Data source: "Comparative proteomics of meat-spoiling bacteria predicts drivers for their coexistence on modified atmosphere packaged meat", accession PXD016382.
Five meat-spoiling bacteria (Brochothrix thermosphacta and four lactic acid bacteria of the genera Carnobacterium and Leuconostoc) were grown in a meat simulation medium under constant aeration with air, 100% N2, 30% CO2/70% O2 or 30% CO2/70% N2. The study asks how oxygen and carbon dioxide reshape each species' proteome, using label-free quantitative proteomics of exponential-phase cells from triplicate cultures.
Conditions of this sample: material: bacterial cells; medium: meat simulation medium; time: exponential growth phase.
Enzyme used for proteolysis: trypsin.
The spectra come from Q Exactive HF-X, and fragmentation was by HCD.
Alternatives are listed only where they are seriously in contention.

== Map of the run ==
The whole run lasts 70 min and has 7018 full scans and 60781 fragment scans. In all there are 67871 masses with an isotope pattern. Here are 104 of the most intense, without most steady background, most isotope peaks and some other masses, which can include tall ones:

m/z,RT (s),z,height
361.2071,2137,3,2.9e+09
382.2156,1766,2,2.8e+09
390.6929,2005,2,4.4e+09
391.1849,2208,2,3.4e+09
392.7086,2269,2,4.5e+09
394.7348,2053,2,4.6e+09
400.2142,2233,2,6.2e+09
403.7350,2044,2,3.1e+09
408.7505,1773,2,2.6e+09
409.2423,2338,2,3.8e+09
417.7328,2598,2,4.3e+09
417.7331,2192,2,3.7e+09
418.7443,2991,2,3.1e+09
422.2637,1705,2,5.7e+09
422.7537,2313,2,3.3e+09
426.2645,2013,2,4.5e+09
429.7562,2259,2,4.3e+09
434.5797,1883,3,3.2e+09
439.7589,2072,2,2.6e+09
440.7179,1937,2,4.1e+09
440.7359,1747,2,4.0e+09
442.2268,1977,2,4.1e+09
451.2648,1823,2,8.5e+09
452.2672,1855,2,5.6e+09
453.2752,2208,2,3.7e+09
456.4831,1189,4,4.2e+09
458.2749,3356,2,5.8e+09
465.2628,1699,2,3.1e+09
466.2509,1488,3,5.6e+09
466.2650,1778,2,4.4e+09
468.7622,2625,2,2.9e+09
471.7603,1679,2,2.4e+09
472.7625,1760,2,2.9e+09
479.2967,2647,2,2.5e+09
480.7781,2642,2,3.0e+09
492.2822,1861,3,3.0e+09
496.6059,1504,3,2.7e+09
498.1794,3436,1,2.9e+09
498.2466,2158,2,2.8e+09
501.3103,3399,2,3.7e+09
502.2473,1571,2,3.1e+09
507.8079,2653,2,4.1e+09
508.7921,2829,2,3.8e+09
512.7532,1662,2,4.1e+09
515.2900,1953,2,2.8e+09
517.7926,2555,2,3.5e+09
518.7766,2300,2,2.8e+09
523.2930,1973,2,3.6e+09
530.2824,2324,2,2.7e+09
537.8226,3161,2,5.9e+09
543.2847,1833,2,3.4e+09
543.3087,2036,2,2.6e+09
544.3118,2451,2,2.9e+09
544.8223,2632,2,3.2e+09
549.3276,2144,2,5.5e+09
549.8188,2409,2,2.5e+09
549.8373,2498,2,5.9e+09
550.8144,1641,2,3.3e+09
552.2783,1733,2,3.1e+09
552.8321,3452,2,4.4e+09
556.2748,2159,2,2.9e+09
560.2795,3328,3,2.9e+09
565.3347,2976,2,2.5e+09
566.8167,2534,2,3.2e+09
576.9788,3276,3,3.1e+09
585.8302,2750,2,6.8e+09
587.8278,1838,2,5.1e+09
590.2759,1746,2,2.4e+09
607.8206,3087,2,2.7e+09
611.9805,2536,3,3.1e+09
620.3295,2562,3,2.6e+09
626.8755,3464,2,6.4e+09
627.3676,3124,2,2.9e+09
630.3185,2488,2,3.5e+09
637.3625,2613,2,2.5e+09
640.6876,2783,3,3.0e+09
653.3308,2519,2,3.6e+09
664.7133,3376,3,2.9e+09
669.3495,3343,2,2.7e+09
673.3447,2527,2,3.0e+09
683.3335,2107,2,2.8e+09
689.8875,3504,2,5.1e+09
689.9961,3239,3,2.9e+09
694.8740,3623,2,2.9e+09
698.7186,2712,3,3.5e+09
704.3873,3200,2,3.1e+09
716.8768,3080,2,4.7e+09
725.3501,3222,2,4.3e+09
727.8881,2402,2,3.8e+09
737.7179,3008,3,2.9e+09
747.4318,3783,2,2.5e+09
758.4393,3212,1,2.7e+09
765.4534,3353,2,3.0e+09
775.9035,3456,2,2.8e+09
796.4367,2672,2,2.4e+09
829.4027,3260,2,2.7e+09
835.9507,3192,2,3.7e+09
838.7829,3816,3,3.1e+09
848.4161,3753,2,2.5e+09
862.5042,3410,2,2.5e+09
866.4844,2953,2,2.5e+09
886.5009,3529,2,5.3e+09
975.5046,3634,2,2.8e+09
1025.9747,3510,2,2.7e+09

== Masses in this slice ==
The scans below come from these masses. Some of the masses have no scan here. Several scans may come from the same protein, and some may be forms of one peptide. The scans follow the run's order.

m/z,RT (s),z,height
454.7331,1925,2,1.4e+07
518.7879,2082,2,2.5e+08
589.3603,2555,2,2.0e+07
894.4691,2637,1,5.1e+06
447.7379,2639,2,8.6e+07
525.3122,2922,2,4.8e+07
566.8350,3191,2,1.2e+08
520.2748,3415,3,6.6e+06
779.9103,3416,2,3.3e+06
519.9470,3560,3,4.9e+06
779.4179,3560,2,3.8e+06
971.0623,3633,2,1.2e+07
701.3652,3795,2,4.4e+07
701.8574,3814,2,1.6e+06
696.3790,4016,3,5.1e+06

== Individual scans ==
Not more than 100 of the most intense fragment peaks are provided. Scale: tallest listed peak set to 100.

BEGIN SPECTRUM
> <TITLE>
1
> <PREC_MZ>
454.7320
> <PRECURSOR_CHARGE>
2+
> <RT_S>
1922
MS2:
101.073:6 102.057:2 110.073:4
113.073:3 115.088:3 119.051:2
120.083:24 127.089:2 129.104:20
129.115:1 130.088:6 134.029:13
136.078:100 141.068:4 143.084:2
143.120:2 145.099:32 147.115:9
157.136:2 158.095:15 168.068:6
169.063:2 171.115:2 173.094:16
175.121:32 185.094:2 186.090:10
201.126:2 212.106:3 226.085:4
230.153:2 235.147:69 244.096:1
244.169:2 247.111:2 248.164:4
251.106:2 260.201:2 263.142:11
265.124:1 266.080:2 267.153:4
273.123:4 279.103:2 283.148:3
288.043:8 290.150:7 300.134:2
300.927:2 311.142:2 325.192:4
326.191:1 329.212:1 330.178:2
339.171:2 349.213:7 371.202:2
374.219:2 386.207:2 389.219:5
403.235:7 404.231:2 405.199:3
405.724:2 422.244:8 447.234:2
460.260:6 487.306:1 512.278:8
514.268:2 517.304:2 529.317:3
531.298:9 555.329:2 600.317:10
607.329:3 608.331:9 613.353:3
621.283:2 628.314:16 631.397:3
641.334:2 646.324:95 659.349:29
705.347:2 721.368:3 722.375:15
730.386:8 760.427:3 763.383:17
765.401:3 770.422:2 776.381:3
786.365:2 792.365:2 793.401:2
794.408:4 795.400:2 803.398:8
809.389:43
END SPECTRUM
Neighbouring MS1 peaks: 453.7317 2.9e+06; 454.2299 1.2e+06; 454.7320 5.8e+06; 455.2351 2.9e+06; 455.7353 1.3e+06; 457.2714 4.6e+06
Sequences that fit:
  NEVYIDR (70%)
Protein: Uncharacterized protein (RAK27_18395, A0AAW9JZ74, Carnobacterium maltaromaticum), if the peptide is right
Fragment matches: 102.057 immonium E, 129.115 immonium R, 136.078 immonium Y, 158.095 y1-NH3, 175.121 y1, 226.085 b2-H2O, 244.096 b2, 273.123 y2-NH3, 290.150 y2, 386.207 y3-NH3, 403.235 y3, 794.408 y6
Apparently also in the isolation window: NANFAVDR, 2+, precursor 453.73. Ions: 186.090 b2, 300.134 b3, 389.219 y3, 460.260 y4, 607.329 y5, 721.368 y6

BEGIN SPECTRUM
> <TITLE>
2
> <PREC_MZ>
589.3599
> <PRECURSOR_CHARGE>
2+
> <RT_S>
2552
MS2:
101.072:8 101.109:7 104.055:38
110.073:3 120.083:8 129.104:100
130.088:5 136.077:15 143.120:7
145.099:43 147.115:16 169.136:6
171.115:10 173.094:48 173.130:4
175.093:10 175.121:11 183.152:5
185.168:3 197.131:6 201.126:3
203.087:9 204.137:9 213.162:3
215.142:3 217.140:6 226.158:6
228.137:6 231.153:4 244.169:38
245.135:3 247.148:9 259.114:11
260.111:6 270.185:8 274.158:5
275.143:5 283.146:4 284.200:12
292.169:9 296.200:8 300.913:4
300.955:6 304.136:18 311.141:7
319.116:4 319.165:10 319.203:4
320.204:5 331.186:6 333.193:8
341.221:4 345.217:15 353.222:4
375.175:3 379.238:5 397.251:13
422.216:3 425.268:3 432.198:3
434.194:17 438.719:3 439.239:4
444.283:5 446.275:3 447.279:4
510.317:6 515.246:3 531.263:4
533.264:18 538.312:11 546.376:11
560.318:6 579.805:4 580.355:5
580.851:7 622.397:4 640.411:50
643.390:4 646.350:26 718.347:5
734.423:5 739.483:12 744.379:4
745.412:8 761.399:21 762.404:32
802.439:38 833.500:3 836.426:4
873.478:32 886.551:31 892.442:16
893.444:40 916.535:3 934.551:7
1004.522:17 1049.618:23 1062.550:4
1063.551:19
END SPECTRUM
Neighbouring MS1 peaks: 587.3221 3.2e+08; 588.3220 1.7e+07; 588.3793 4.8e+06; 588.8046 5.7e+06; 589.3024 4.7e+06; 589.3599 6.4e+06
Sequences that fit:
  KYFVPVVTPK (99%)
Protein: 2-dehydropantoate 2-reductase (C122C_0393, A0ABM9V1S5)
Fragment matches: 101.109 a1, 120.083 immonium F, 129.104 y1-H2O, 130.088 y1-NH3, 136.077 immonium Y, 147.115 y1, 226.158 y2-H2O, 244.169 y2, 274.158 b2-H2O, 275.143 b2-NH3, 292.169 b2, 296.200 int VPV, 345.217 y3, 397.251 int PVVT, 422.216 b3-NH3, 439.239 b3, 444.283 y4, 510.317 a4, 538.312 b4, 580.355 precursor-H2O 2+, 580.851 precursor-NH3 2+, 622.397 y6-H2O, 640.411 y6, 739.483 y7, 833.500 b7, 886.551 y8, 916.535 b8-H2O, 934.551 b8, 1049.618 y9
Apparently also in the isolation window: TAMAGVLVDDGK, 2+, precursor 588.81. Ions: 173.094 b2, 204.137 y2, 304.136 b3, 319.165 y3, 375.175 b4, 432.198 b5, 434.194 y4, 531.263 b6, 533.264 y5, 646.350 y6, 802.439 y8, 873.478 y9, 1004.522 y10

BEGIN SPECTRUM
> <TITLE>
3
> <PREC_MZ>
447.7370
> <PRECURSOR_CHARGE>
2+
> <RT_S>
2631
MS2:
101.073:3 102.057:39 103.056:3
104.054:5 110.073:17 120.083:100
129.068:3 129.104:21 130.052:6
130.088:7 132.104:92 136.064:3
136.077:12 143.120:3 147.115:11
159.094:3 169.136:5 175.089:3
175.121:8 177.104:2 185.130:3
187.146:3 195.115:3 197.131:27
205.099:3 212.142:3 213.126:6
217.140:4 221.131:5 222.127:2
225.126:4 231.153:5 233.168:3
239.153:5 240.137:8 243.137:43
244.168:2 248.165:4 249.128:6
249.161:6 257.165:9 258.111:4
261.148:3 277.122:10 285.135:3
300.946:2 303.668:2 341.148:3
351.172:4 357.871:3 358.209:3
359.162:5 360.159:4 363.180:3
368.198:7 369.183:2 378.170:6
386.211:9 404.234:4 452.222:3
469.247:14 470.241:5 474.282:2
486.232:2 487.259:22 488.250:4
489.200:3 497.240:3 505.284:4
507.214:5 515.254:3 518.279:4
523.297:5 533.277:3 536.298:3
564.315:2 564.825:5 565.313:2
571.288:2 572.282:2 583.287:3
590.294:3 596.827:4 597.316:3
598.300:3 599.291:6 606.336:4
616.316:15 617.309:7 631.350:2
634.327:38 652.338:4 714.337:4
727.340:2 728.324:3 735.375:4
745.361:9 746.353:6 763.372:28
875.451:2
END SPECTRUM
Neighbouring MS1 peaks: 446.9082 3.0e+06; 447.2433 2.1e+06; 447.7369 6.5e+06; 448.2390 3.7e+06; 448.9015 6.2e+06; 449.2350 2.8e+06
Sequences that fit:
  KQETFEI (98%)
Protein: 2-dehydropantoate 2-reductase (C122C_0393, A0ABM9V1S5)
Fragment matches: 101.073 immonium Q, 102.057 immonium E, 120.083 immonium F, 132.104 y1, 221.131 int TF-CO, 239.153 b2-H2O, 240.137 b2-NH3, 243.137 y2-H2O, 249.128 int TF, 257.165 b2, 258.111 int QE, 261.148 y2, 277.122 int FE, 341.148 int QET-H2O, 358.209 a3, 359.162 int QET, 360.159 int ETF-H2O, 368.198 b3-H2O, 369.183 b3-NH3, 378.170 int ETF, 386.211 b3, 469.247 b4-H2O, 487.259 b4, 507.214 int ETFE, 606.336 a5, 616.316 b5-H2O, 617.309 b5-NH3, 634.327 b5, 735.375 a6, 745.361 b6-H2O, 746.353 b6-NH3, 763.372 b6

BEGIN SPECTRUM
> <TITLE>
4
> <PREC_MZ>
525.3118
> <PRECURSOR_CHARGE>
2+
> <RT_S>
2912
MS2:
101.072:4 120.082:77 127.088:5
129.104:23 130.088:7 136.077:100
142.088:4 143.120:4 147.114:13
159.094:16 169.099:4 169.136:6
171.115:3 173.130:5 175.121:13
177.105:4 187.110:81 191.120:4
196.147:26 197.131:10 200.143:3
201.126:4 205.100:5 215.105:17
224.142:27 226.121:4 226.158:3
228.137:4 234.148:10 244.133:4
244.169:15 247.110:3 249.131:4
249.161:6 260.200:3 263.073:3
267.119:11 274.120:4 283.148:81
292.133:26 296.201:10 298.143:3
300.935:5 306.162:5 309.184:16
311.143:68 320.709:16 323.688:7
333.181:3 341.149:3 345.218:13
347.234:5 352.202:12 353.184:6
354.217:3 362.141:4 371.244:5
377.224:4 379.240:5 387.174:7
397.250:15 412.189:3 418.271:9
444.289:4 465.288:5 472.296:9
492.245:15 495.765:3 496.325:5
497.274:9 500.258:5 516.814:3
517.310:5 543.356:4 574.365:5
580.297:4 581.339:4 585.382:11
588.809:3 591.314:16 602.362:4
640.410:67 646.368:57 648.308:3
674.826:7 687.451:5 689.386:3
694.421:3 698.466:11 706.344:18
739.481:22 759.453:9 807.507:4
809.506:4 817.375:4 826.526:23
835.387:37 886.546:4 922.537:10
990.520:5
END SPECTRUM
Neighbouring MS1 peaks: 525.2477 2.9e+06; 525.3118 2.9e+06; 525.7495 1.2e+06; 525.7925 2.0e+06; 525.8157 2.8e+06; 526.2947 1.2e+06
Against scan 2, this peptide measures about 128.10 Da lighter. Recurring here: that scan's y1, y2, y3, y4, y6, y7 and y8. Shifted by that mass: scan 2's b3 to 311.143 (b2 here).
Sequences that fit:
  YFVPVVTPK (99%)
Protein: 2-dehydropantoate 2-reductase (C122C_0393, A0ABM9V1S5)
Fragment matches: 120.082 immonium F, 129.104 y1-H2O, 130.088 y1-NH3, 136.077 immonium Y, 147.114 y1, 226.158 y2-H2O, 244.169 y2, 283.148 a2, 296.201 int VPV, 311.143 b2, 320.709 y6 2+, 345.218 y3, 397.250 int PVVT, 444.289 y4, 543.356 y5, 640.410 y6, 739.481 y7, 886.546 y8
Apparently also in the isolation window: M[Oxidation]DVINLISK, 2+, precursor 524.80. Ions: 234.148 y2, 263.073 b2, 347.234 y3, 362.141 b3, 574.365 y5, 687.451 y6

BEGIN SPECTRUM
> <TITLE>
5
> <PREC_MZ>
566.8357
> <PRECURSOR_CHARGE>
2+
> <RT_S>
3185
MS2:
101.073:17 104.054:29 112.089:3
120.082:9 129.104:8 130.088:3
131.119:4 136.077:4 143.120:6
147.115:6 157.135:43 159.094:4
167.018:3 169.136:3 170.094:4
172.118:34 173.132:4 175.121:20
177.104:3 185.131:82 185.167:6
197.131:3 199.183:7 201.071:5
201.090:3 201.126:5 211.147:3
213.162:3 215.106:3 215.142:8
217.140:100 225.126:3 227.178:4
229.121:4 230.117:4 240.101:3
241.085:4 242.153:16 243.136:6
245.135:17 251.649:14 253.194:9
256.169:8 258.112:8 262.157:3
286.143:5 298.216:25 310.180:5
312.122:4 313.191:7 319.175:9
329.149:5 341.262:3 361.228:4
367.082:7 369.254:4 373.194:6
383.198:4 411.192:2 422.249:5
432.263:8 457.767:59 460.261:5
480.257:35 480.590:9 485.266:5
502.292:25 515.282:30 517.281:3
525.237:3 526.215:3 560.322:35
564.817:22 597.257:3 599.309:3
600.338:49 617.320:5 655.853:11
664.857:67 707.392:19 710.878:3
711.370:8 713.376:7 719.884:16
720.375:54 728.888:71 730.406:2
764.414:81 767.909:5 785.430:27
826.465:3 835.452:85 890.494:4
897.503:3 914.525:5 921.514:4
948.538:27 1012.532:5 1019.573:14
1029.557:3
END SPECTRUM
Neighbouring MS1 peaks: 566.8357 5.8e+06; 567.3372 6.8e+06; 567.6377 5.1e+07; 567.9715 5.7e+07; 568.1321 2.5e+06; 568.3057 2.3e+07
Sequences that fit:
  IAIAGFGALGSR (99%)
Protein: 2-dehydropantoate 2-reductase (C122C_0393, A0ABM9V1S5)
Fragment matches: 112.089 immonium R-NH3, 120.082 immonium F, 157.135 a2, 175.121 y1, 185.131 b2, 242.153 int IAG, 256.169 int AIA, 262.157 y2, 298.216 b3, 313.191 int AIAG, 319.175 y3, 341.262 a4, 369.254 b4, 432.263 y4, 560.322 y6, 707.392 y7, 764.414 y8, 835.452 y9, 948.538 y10, 1019.573 y11

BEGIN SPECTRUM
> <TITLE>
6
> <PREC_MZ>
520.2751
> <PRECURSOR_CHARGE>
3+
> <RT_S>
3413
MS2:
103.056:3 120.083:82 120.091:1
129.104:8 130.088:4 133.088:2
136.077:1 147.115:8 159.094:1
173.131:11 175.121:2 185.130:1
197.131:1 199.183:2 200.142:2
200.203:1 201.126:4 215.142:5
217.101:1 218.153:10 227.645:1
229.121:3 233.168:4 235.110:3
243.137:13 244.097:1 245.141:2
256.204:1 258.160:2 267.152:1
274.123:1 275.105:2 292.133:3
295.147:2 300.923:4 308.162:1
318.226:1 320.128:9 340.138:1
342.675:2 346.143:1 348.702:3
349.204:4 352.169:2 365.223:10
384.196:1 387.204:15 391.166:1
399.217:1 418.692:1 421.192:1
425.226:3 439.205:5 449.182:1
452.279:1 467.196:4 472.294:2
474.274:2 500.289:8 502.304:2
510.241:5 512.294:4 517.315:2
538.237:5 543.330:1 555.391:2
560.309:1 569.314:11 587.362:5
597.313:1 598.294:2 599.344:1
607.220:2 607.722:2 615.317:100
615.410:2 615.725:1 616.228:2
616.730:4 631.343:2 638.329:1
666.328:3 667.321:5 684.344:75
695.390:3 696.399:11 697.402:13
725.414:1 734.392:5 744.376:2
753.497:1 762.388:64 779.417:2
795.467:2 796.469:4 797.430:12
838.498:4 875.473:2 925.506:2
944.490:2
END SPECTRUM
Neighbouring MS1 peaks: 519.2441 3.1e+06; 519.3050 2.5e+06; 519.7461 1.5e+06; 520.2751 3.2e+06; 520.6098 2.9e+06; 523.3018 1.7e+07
Sequences that fit:
  RTEIDFLN[Deamidated]GFFAK (99%)
Protein: 2-dehydropantoate 2-reductase (C122C_0393, A0ABM9V1S5)
Fragment matches: 120.083 immonium F, 129.104 y1-H2O, 130.088 y1-NH3, 147.115 y1, 200.142 y2-H2O, 201.126 y2-NH3, 215.142 int EI-CO, 218.153 y2, 229.121 int ID, 243.137 int EI, 258.160 b2, 267.152 int FF-CO, 295.147 int FF, 308.162 b5 2+, 320.128 int N[Deamidated]GF, 342.675 y6 2+, 352.169 int GFF, 365.223 y3, 387.204 b3, 399.217 y7 2+, 467.196 int N[Deamidated]GFF, 472.294 a4, 500.289 b4, 512.294 y4, 569.314 y5, 597.313 b5-H2O, 598.294 b5-NH3, 615.317 b5, 667.321 y6-NH3, 684.344 y6, 734.392 a6, 744.376 b6-H2O, 762.388 b6, 797.430 y7, 875.473 b7

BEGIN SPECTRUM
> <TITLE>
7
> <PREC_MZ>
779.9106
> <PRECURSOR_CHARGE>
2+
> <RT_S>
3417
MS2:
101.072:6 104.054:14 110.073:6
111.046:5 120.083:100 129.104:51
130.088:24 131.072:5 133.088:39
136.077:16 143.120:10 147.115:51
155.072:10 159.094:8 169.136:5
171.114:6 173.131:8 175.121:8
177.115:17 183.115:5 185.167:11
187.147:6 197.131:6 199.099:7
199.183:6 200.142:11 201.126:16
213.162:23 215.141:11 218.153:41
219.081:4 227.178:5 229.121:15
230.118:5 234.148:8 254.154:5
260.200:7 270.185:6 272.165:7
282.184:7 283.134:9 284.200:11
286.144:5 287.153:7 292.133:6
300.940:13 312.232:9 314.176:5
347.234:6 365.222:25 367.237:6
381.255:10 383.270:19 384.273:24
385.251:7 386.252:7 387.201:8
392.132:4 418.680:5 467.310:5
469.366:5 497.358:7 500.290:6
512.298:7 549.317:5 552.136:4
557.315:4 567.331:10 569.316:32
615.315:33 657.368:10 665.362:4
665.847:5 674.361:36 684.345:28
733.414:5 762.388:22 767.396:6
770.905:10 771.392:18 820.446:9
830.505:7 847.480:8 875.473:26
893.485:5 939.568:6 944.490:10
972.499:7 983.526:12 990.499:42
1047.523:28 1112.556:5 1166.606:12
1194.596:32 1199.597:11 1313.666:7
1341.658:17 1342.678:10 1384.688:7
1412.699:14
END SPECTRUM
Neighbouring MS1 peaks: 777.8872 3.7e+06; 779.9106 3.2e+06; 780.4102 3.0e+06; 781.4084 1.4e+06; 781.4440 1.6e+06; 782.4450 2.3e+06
Same neutral mass as scan 6, at another charge and at about the same time. Shared peaks include that scan's b6, b7, y1, y2, y3, y4, y5 and y6.
Sequences that fit:
  RTEIDFLN[Deamidated]GFFAK (99%)
Protein: 2-dehydropantoate 2-reductase (C122C_0393, A0ABM9V1S5)
Fragment matches: 120.083 immonium F, 129.104 y1-H2O, 130.088 y1-NH3, 147.115 y1, 200.142 y2-H2O, 201.126 y2-NH3, 218.153 y2, 229.121 int ID, 286.144 int LN[Deamidated]G, 365.222 y3, 387.201 b3, 500.290 b4, 512.298 y4, 569.316 y5, 615.315 b5, 684.345 y6, 762.388 b6, 770.905 precursor-H2O 2+, 771.392 precursor-NH3 2+, 847.480 a7, 875.473 b7, 944.490 y8, 972.499 b8-H2O, 990.499 b8, 1047.523 b9, 1194.596 b10, 1313.666 a11, 1341.658 b11, 1384.688 y12-H2O, 1412.699 b12

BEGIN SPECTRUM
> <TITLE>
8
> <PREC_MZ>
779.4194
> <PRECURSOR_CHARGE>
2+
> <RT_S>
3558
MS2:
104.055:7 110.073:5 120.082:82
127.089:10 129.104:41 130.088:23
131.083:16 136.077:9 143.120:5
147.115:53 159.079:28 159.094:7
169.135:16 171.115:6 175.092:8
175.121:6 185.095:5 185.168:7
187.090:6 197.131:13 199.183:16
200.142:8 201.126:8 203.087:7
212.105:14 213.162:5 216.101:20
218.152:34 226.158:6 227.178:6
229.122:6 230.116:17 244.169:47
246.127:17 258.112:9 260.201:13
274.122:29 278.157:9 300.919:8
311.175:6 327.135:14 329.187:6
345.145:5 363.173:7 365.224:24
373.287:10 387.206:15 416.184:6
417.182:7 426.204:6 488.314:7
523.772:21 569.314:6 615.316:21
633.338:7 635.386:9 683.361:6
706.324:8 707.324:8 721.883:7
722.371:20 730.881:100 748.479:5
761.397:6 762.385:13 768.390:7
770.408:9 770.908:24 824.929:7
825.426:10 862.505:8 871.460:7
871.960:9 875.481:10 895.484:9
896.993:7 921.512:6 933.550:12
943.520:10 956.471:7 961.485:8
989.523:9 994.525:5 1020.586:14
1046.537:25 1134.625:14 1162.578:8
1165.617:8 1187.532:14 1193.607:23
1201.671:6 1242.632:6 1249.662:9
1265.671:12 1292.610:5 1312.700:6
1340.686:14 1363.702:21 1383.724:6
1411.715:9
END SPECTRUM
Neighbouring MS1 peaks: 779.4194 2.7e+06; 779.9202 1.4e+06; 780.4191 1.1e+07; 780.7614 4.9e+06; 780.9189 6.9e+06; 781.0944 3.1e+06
Relative to scan 6, the neutral mass is about 0.98 Da lighter. The peaks in common include that scan's b3, b5, b6, b7, y1, y2, y3 and y5. Shifted by that mass: that scan's y6 to 683.361.
Sequences that fit:
  RTEIDFLNGFFAK (99%)
Protein: 2-dehydropantoate 2-reductase (C122C_0393, A0ABM9V1S5)
Fragment matches: 120.082 immonium F, 129.104 y1-H2O, 130.088 y1-NH3, 147.115 y1, 200.142 y2-H2O, 201.126 y2-NH3, 218.152 y2, 365.224 y3, 387.206 b3, 523.772 b9 2+, 569.314 y5, 615.316 b5, 683.361 y6, 762.385 b6, 770.408 precursor-H2O 2+, 770.908 precursor-NH3 2+, 875.481 b7, 943.520 y8, 989.523 b8, 1046.537 b9, 1165.617 a10, 1193.607 b10, 1340.686 b11, 1383.724 y12-H2O, 1411.715 b12
Apparently also in the isolation window: VPNDNSANLFDLIK, 2+, precursor 780.42. Ions: 197.131 b2, 260.201 y2, 311.175 b3, 373.287 y3, 426.204 b4, 488.314 y4, 635.386 y5, 933.550 y8, 1020.586 y9, 1134.625 y10, 1249.662 y11, 1363.702 y12

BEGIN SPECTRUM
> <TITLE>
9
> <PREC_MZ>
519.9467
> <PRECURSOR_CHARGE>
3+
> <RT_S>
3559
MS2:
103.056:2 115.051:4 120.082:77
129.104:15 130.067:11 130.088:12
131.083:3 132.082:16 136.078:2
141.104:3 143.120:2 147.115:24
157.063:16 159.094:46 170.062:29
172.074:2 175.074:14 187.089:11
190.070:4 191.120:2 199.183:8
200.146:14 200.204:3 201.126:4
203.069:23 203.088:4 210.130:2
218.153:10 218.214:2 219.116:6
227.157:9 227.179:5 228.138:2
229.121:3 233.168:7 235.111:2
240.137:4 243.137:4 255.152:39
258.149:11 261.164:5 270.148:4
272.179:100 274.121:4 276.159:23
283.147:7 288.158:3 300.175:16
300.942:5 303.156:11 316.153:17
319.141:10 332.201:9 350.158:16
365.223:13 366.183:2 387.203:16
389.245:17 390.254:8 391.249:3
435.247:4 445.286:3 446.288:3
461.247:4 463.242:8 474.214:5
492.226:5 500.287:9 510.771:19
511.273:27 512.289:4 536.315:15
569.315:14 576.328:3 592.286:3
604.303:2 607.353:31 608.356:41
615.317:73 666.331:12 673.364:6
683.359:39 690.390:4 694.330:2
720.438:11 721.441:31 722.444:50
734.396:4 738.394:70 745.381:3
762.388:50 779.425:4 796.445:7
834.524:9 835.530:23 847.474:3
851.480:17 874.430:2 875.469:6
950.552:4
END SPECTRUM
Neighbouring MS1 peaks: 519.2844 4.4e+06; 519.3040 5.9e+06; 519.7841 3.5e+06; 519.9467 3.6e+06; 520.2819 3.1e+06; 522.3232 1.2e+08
The same neutral mass as scan 8, at another charge and at about the same time. The peaks in common include that scan's b5, b6, b7, y1, y2, y3, y5 and y6.
Sequences that fit:
  RTEIDFLNGFFAK (99%)
Protein: 2-dehydropantoate 2-reductase (C122C_0393, A0ABM9V1S5)
Fragment matches: 120.082 immonium F, 129.104 y1-H2O, 130.088 y1-NH3, 147.115 y1, 201.126 y2-NH3, 218.153 y2, 365.223 y3, 366.183 int FFA, 387.203 b3, 500.287 b4, 512.289 y4, 569.315 y5, 615.317 b5, 666.331 y6-NH3, 683.359 y6, 734.396 a6, 762.388 b6, 779.425 y7-NH3, 796.445 y7, 847.474 a7, 875.469 b7
Apparently also in the isolation window: WIMAFLEK, 2+, precursor 519.29. Ions: 276.159 y2, 300.175 b2, 389.245 y3, 536.315 y4, 607.353 y5, 738.394 y6, 851.480 y7

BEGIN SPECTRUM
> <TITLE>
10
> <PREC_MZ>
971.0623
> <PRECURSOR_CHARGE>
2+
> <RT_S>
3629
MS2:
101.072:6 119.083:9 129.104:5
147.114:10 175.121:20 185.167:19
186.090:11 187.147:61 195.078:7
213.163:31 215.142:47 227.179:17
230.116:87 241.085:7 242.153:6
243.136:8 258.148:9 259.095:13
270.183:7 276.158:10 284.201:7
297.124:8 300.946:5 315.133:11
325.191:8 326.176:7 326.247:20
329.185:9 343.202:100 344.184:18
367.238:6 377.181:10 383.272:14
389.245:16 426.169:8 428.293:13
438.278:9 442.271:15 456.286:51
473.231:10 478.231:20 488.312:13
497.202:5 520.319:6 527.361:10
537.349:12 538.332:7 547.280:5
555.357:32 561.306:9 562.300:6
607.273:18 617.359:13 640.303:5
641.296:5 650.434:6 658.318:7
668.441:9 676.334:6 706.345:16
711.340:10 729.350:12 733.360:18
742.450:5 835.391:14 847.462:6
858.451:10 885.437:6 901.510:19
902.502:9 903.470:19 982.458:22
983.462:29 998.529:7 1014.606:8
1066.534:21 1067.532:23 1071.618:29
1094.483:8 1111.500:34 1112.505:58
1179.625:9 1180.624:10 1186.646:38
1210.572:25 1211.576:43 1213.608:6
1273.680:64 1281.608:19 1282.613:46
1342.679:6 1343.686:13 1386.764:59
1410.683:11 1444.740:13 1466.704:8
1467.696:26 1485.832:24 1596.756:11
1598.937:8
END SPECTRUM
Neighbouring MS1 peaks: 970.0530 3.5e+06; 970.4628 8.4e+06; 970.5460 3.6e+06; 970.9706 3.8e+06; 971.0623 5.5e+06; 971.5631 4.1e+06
Sequences that fit:
  TQLLVLSN[Deamidated]GLGNIEVIEK (99%)
Protein: 2-dehydropantoate 2-reductase (C122C_0393, A0ABM9V1S5)
Fragment matches: 101.072 immonium Q, 129.104 y1-H2O, 147.114 y1, 230.116 b2, 258.148 y2-H2O, 276.158 y2, 325.191 b3-H2O, 326.176 b3-NH3, 326.247 int LLV, 343.202 b3, 389.245 y3, 428.293 a4, 438.278 b4-H2O, 456.286 b4, 488.312 y4, 527.361 a5, 537.349 b5-H2O, 538.332 b5-NH3, 555.357 b5, 617.359 y5, 650.434 b6-H2O, 668.441 b6, 901.510 y8, 1071.618 y10, 1186.646 y11, 1273.680 y12, 1386.764 y13, 1485.832 y14

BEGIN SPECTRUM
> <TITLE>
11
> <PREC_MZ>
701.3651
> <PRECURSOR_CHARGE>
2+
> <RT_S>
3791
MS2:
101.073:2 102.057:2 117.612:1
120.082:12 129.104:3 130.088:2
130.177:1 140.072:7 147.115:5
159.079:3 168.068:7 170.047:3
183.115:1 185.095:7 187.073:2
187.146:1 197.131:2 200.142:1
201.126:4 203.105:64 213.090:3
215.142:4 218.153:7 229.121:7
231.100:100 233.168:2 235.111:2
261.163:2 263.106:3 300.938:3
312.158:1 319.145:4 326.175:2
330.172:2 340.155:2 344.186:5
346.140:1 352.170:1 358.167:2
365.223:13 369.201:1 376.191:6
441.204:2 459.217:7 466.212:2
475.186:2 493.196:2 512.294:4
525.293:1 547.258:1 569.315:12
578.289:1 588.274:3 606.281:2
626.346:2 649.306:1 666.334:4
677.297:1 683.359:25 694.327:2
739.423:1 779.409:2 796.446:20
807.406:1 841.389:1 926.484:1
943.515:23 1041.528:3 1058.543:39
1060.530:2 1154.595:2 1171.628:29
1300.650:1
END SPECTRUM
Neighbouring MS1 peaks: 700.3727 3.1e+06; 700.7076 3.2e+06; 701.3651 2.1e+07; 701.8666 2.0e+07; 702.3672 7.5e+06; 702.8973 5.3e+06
Compared with scan 9, the neutral mass is about 156.10 Da lighter. Shared peaks include that scan's y1, y2, y3, y4, y5, y6 and y7. Moved by the same mass: scan 9's b3 to 231.100 (b2 here), b4 to 344.186 (b3 here), b5 to 459.217 (b4 here), b6 to 606.281 (b5 here).
Sequences that fit:
  TEIDFLNGFFAK (99%)
Protein: 2-dehydropantoate 2-reductase (C122C_0393, A0ABM9V1S5)
Fragment matches: 102.057 immonium E, 120.082 immonium F, 129.104 y1-H2O, 130.088 y1-NH3, 147.115 y1, 200.142 y2-H2O, 201.126 y2-NH3, 203.105 a2, 213.090 b2-H2O, 218.153 y2, 229.121 int ID, 231.100 b2, 233.168 int FL-CO, 235.111 int DF-CO, 261.163 int FL, 263.106 int DF, 319.145 int NGF, 326.175 b3-H2O, 340.155 int EID-H2O, 344.186 b3, 352.170 int GFF, 358.167 int EID, 365.223 y3, 376.191 int IDF, 441.204 b4-H2O, 459.217 b4, 466.212 int NGFF, 512.294 y4, 569.315 y5, 578.289 a5, 588.274 b5-H2O, 606.281 b5, 666.334 y6-NH3, 683.359 y6, 796.446 y7, 926.484 y8-NH3, 943.515 y8, 1058.543 y9, 1154.595 y10-NH3, 1171.628 y10

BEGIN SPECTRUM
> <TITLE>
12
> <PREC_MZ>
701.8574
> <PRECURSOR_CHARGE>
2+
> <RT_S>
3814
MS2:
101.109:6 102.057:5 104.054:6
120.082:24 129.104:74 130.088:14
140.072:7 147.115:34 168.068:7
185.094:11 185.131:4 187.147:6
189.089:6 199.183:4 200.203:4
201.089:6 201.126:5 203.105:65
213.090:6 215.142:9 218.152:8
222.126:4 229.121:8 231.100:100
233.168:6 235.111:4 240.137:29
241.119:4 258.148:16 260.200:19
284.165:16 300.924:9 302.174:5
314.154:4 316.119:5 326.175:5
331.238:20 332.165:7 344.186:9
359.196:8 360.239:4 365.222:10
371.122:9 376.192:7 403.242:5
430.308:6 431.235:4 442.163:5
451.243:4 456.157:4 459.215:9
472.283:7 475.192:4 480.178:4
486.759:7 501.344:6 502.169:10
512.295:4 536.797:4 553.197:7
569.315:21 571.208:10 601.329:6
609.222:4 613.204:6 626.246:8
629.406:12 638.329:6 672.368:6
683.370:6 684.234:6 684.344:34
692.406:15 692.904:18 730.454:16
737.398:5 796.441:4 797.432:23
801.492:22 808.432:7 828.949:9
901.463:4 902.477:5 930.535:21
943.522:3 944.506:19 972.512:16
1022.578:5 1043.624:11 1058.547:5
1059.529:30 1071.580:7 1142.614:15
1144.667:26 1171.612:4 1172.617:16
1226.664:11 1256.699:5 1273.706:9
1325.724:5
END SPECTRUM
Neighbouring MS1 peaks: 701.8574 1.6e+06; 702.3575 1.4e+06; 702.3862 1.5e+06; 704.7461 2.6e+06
Relative to scan 11, the neutral mass is about 0.98 Da heavier. Shared peaks include scan 11's b2, b3, b4, y1, y2, y3, y4 and y5. Moved by the same mass: that scan's y6 to 684.344, y7 to 797.432, y8 to 944.506, y9 to 1059.529, y10 to 1172.617.
Sequences that fit:
  TEIDFLN[Deamidated]GFFAK (99%)
Protein: 2-dehydropantoate 2-reductase (C122C_0393, A0ABM9V1S5)
Fragment matches: 101.109 immonium K, 102.057 immonium E, 120.082 immonium F, 129.104 y1-H2O, 130.088 y1-NH3, 147.115 y1, 201.126 y2-NH3, 203.105 a2, 213.090 b2-H2O, 218.152 y2, 231.100 b2, 326.175 b3-H2O, 344.186 b3, 365.222 y3, 376.192 int IDF, 459.215 b4, 512.295 y4, 569.315 y5, 684.344 y6, 797.432 y7, 944.506 y8, 1059.529 y9, 1172.617 y10

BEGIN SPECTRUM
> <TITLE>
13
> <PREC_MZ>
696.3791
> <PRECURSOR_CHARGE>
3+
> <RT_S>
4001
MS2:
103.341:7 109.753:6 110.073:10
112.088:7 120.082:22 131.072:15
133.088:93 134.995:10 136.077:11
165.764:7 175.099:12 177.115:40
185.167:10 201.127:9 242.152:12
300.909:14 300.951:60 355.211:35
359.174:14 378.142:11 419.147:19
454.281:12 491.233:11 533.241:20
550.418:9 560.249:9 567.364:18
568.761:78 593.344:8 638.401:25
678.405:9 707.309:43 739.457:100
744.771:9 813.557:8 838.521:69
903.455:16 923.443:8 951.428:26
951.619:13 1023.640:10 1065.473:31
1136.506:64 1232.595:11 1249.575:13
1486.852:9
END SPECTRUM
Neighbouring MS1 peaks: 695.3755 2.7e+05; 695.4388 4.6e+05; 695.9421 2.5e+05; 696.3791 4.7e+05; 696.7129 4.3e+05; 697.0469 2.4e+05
Sequences that fit:
  [Gln->pyro-Glu]-QEHIDTPFNALVTALVHAK (99%)
Protein: 2-dehydropantoate 2-reductase (C122C_0393, A0ABM9V1S5)
Fragment matches: 110.073 immonium H, 120.082 immonium F, 201.127 y2-NH3, 355.211 y3, 359.174 int PFN, 378.142 b3, 454.281 y4, 491.233 b4, 533.241 b9 2+, 560.249 b10-NH3 2+, 567.364 y5, 568.761 b10 2+, 638.401 y6, 707.309 b6, 739.457 y7, 838.521 y8, 951.428 b8, 951.619 y9, 1065.473 b9, 1136.506 b10, 1249.575 b11

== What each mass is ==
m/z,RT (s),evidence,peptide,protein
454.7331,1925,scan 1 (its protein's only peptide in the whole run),NEVYIDR (uncertain),"Uncharacterized protein (A0AAW9JZ74), if the peptide is right (rests on one peptide)"
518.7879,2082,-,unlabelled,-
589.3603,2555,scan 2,KYFVPVVTPK,2-dehydropantoate 2-reductase (A0ABM9V1S5)
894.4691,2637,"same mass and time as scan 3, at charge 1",KQETFEI,2-dehydropantoate 2-reductase (A0ABM9V1S5)
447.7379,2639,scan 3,KQETFEI,2-dehydropantoate 2-reductase (A0ABM9V1S5)
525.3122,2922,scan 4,YFVPVVTPK,2-dehydropantoate 2-reductase (A0ABM9V1S5)
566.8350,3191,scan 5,IAIAGFGALGSR,2-dehydropantoate 2-reductase (A0ABM9V1S5)
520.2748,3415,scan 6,RTEIDFLN[Deamidated]GFFAK,2-dehydropantoate 2-reductase (A0ABM9V1S5)
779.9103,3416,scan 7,RTEIDFLN[Deamidated]GFFAK,2-dehydropantoate 2-reductase (A0ABM9V1S5)
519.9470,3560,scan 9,RTEIDFLNGFFAK,2-dehydropantoate 2-reductase (A0ABM9V1S5)
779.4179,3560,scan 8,RTEIDFLNGFFAK,2-dehydropantoate 2-reductase (A0ABM9V1S5)
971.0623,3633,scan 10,TQLLVLSN[Deamidated]GLGNIEVIEK,2-dehydropantoate 2-reductase (A0ABM9V1S5)
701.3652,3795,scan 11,TEIDFLNGFFAK,2-dehydropantoate 2-reductase (A0ABM9V1S5)
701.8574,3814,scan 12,TEIDFLN[Deamidated]GFFAK,2-dehydropantoate 2-reductase (A0ABM9V1S5)
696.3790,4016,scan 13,[Gln->pyro-Glu]-QEHIDTPFNALVTALVHAK,2-dehydropantoate 2-reductase (A0ABM9V1S5)

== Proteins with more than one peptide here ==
- Scans 2, 3, 4, 5, 6, 7, 8, 9, 10, 11, 12 and 13: 8 peptides of 2-dehydropantoate 2-reductase (C122C_0393, A0ABM9V1S5). These scans cover residues 3-14, 55-64, 97-114, 266-278, 282-300 and 311-317 of its 317 residues.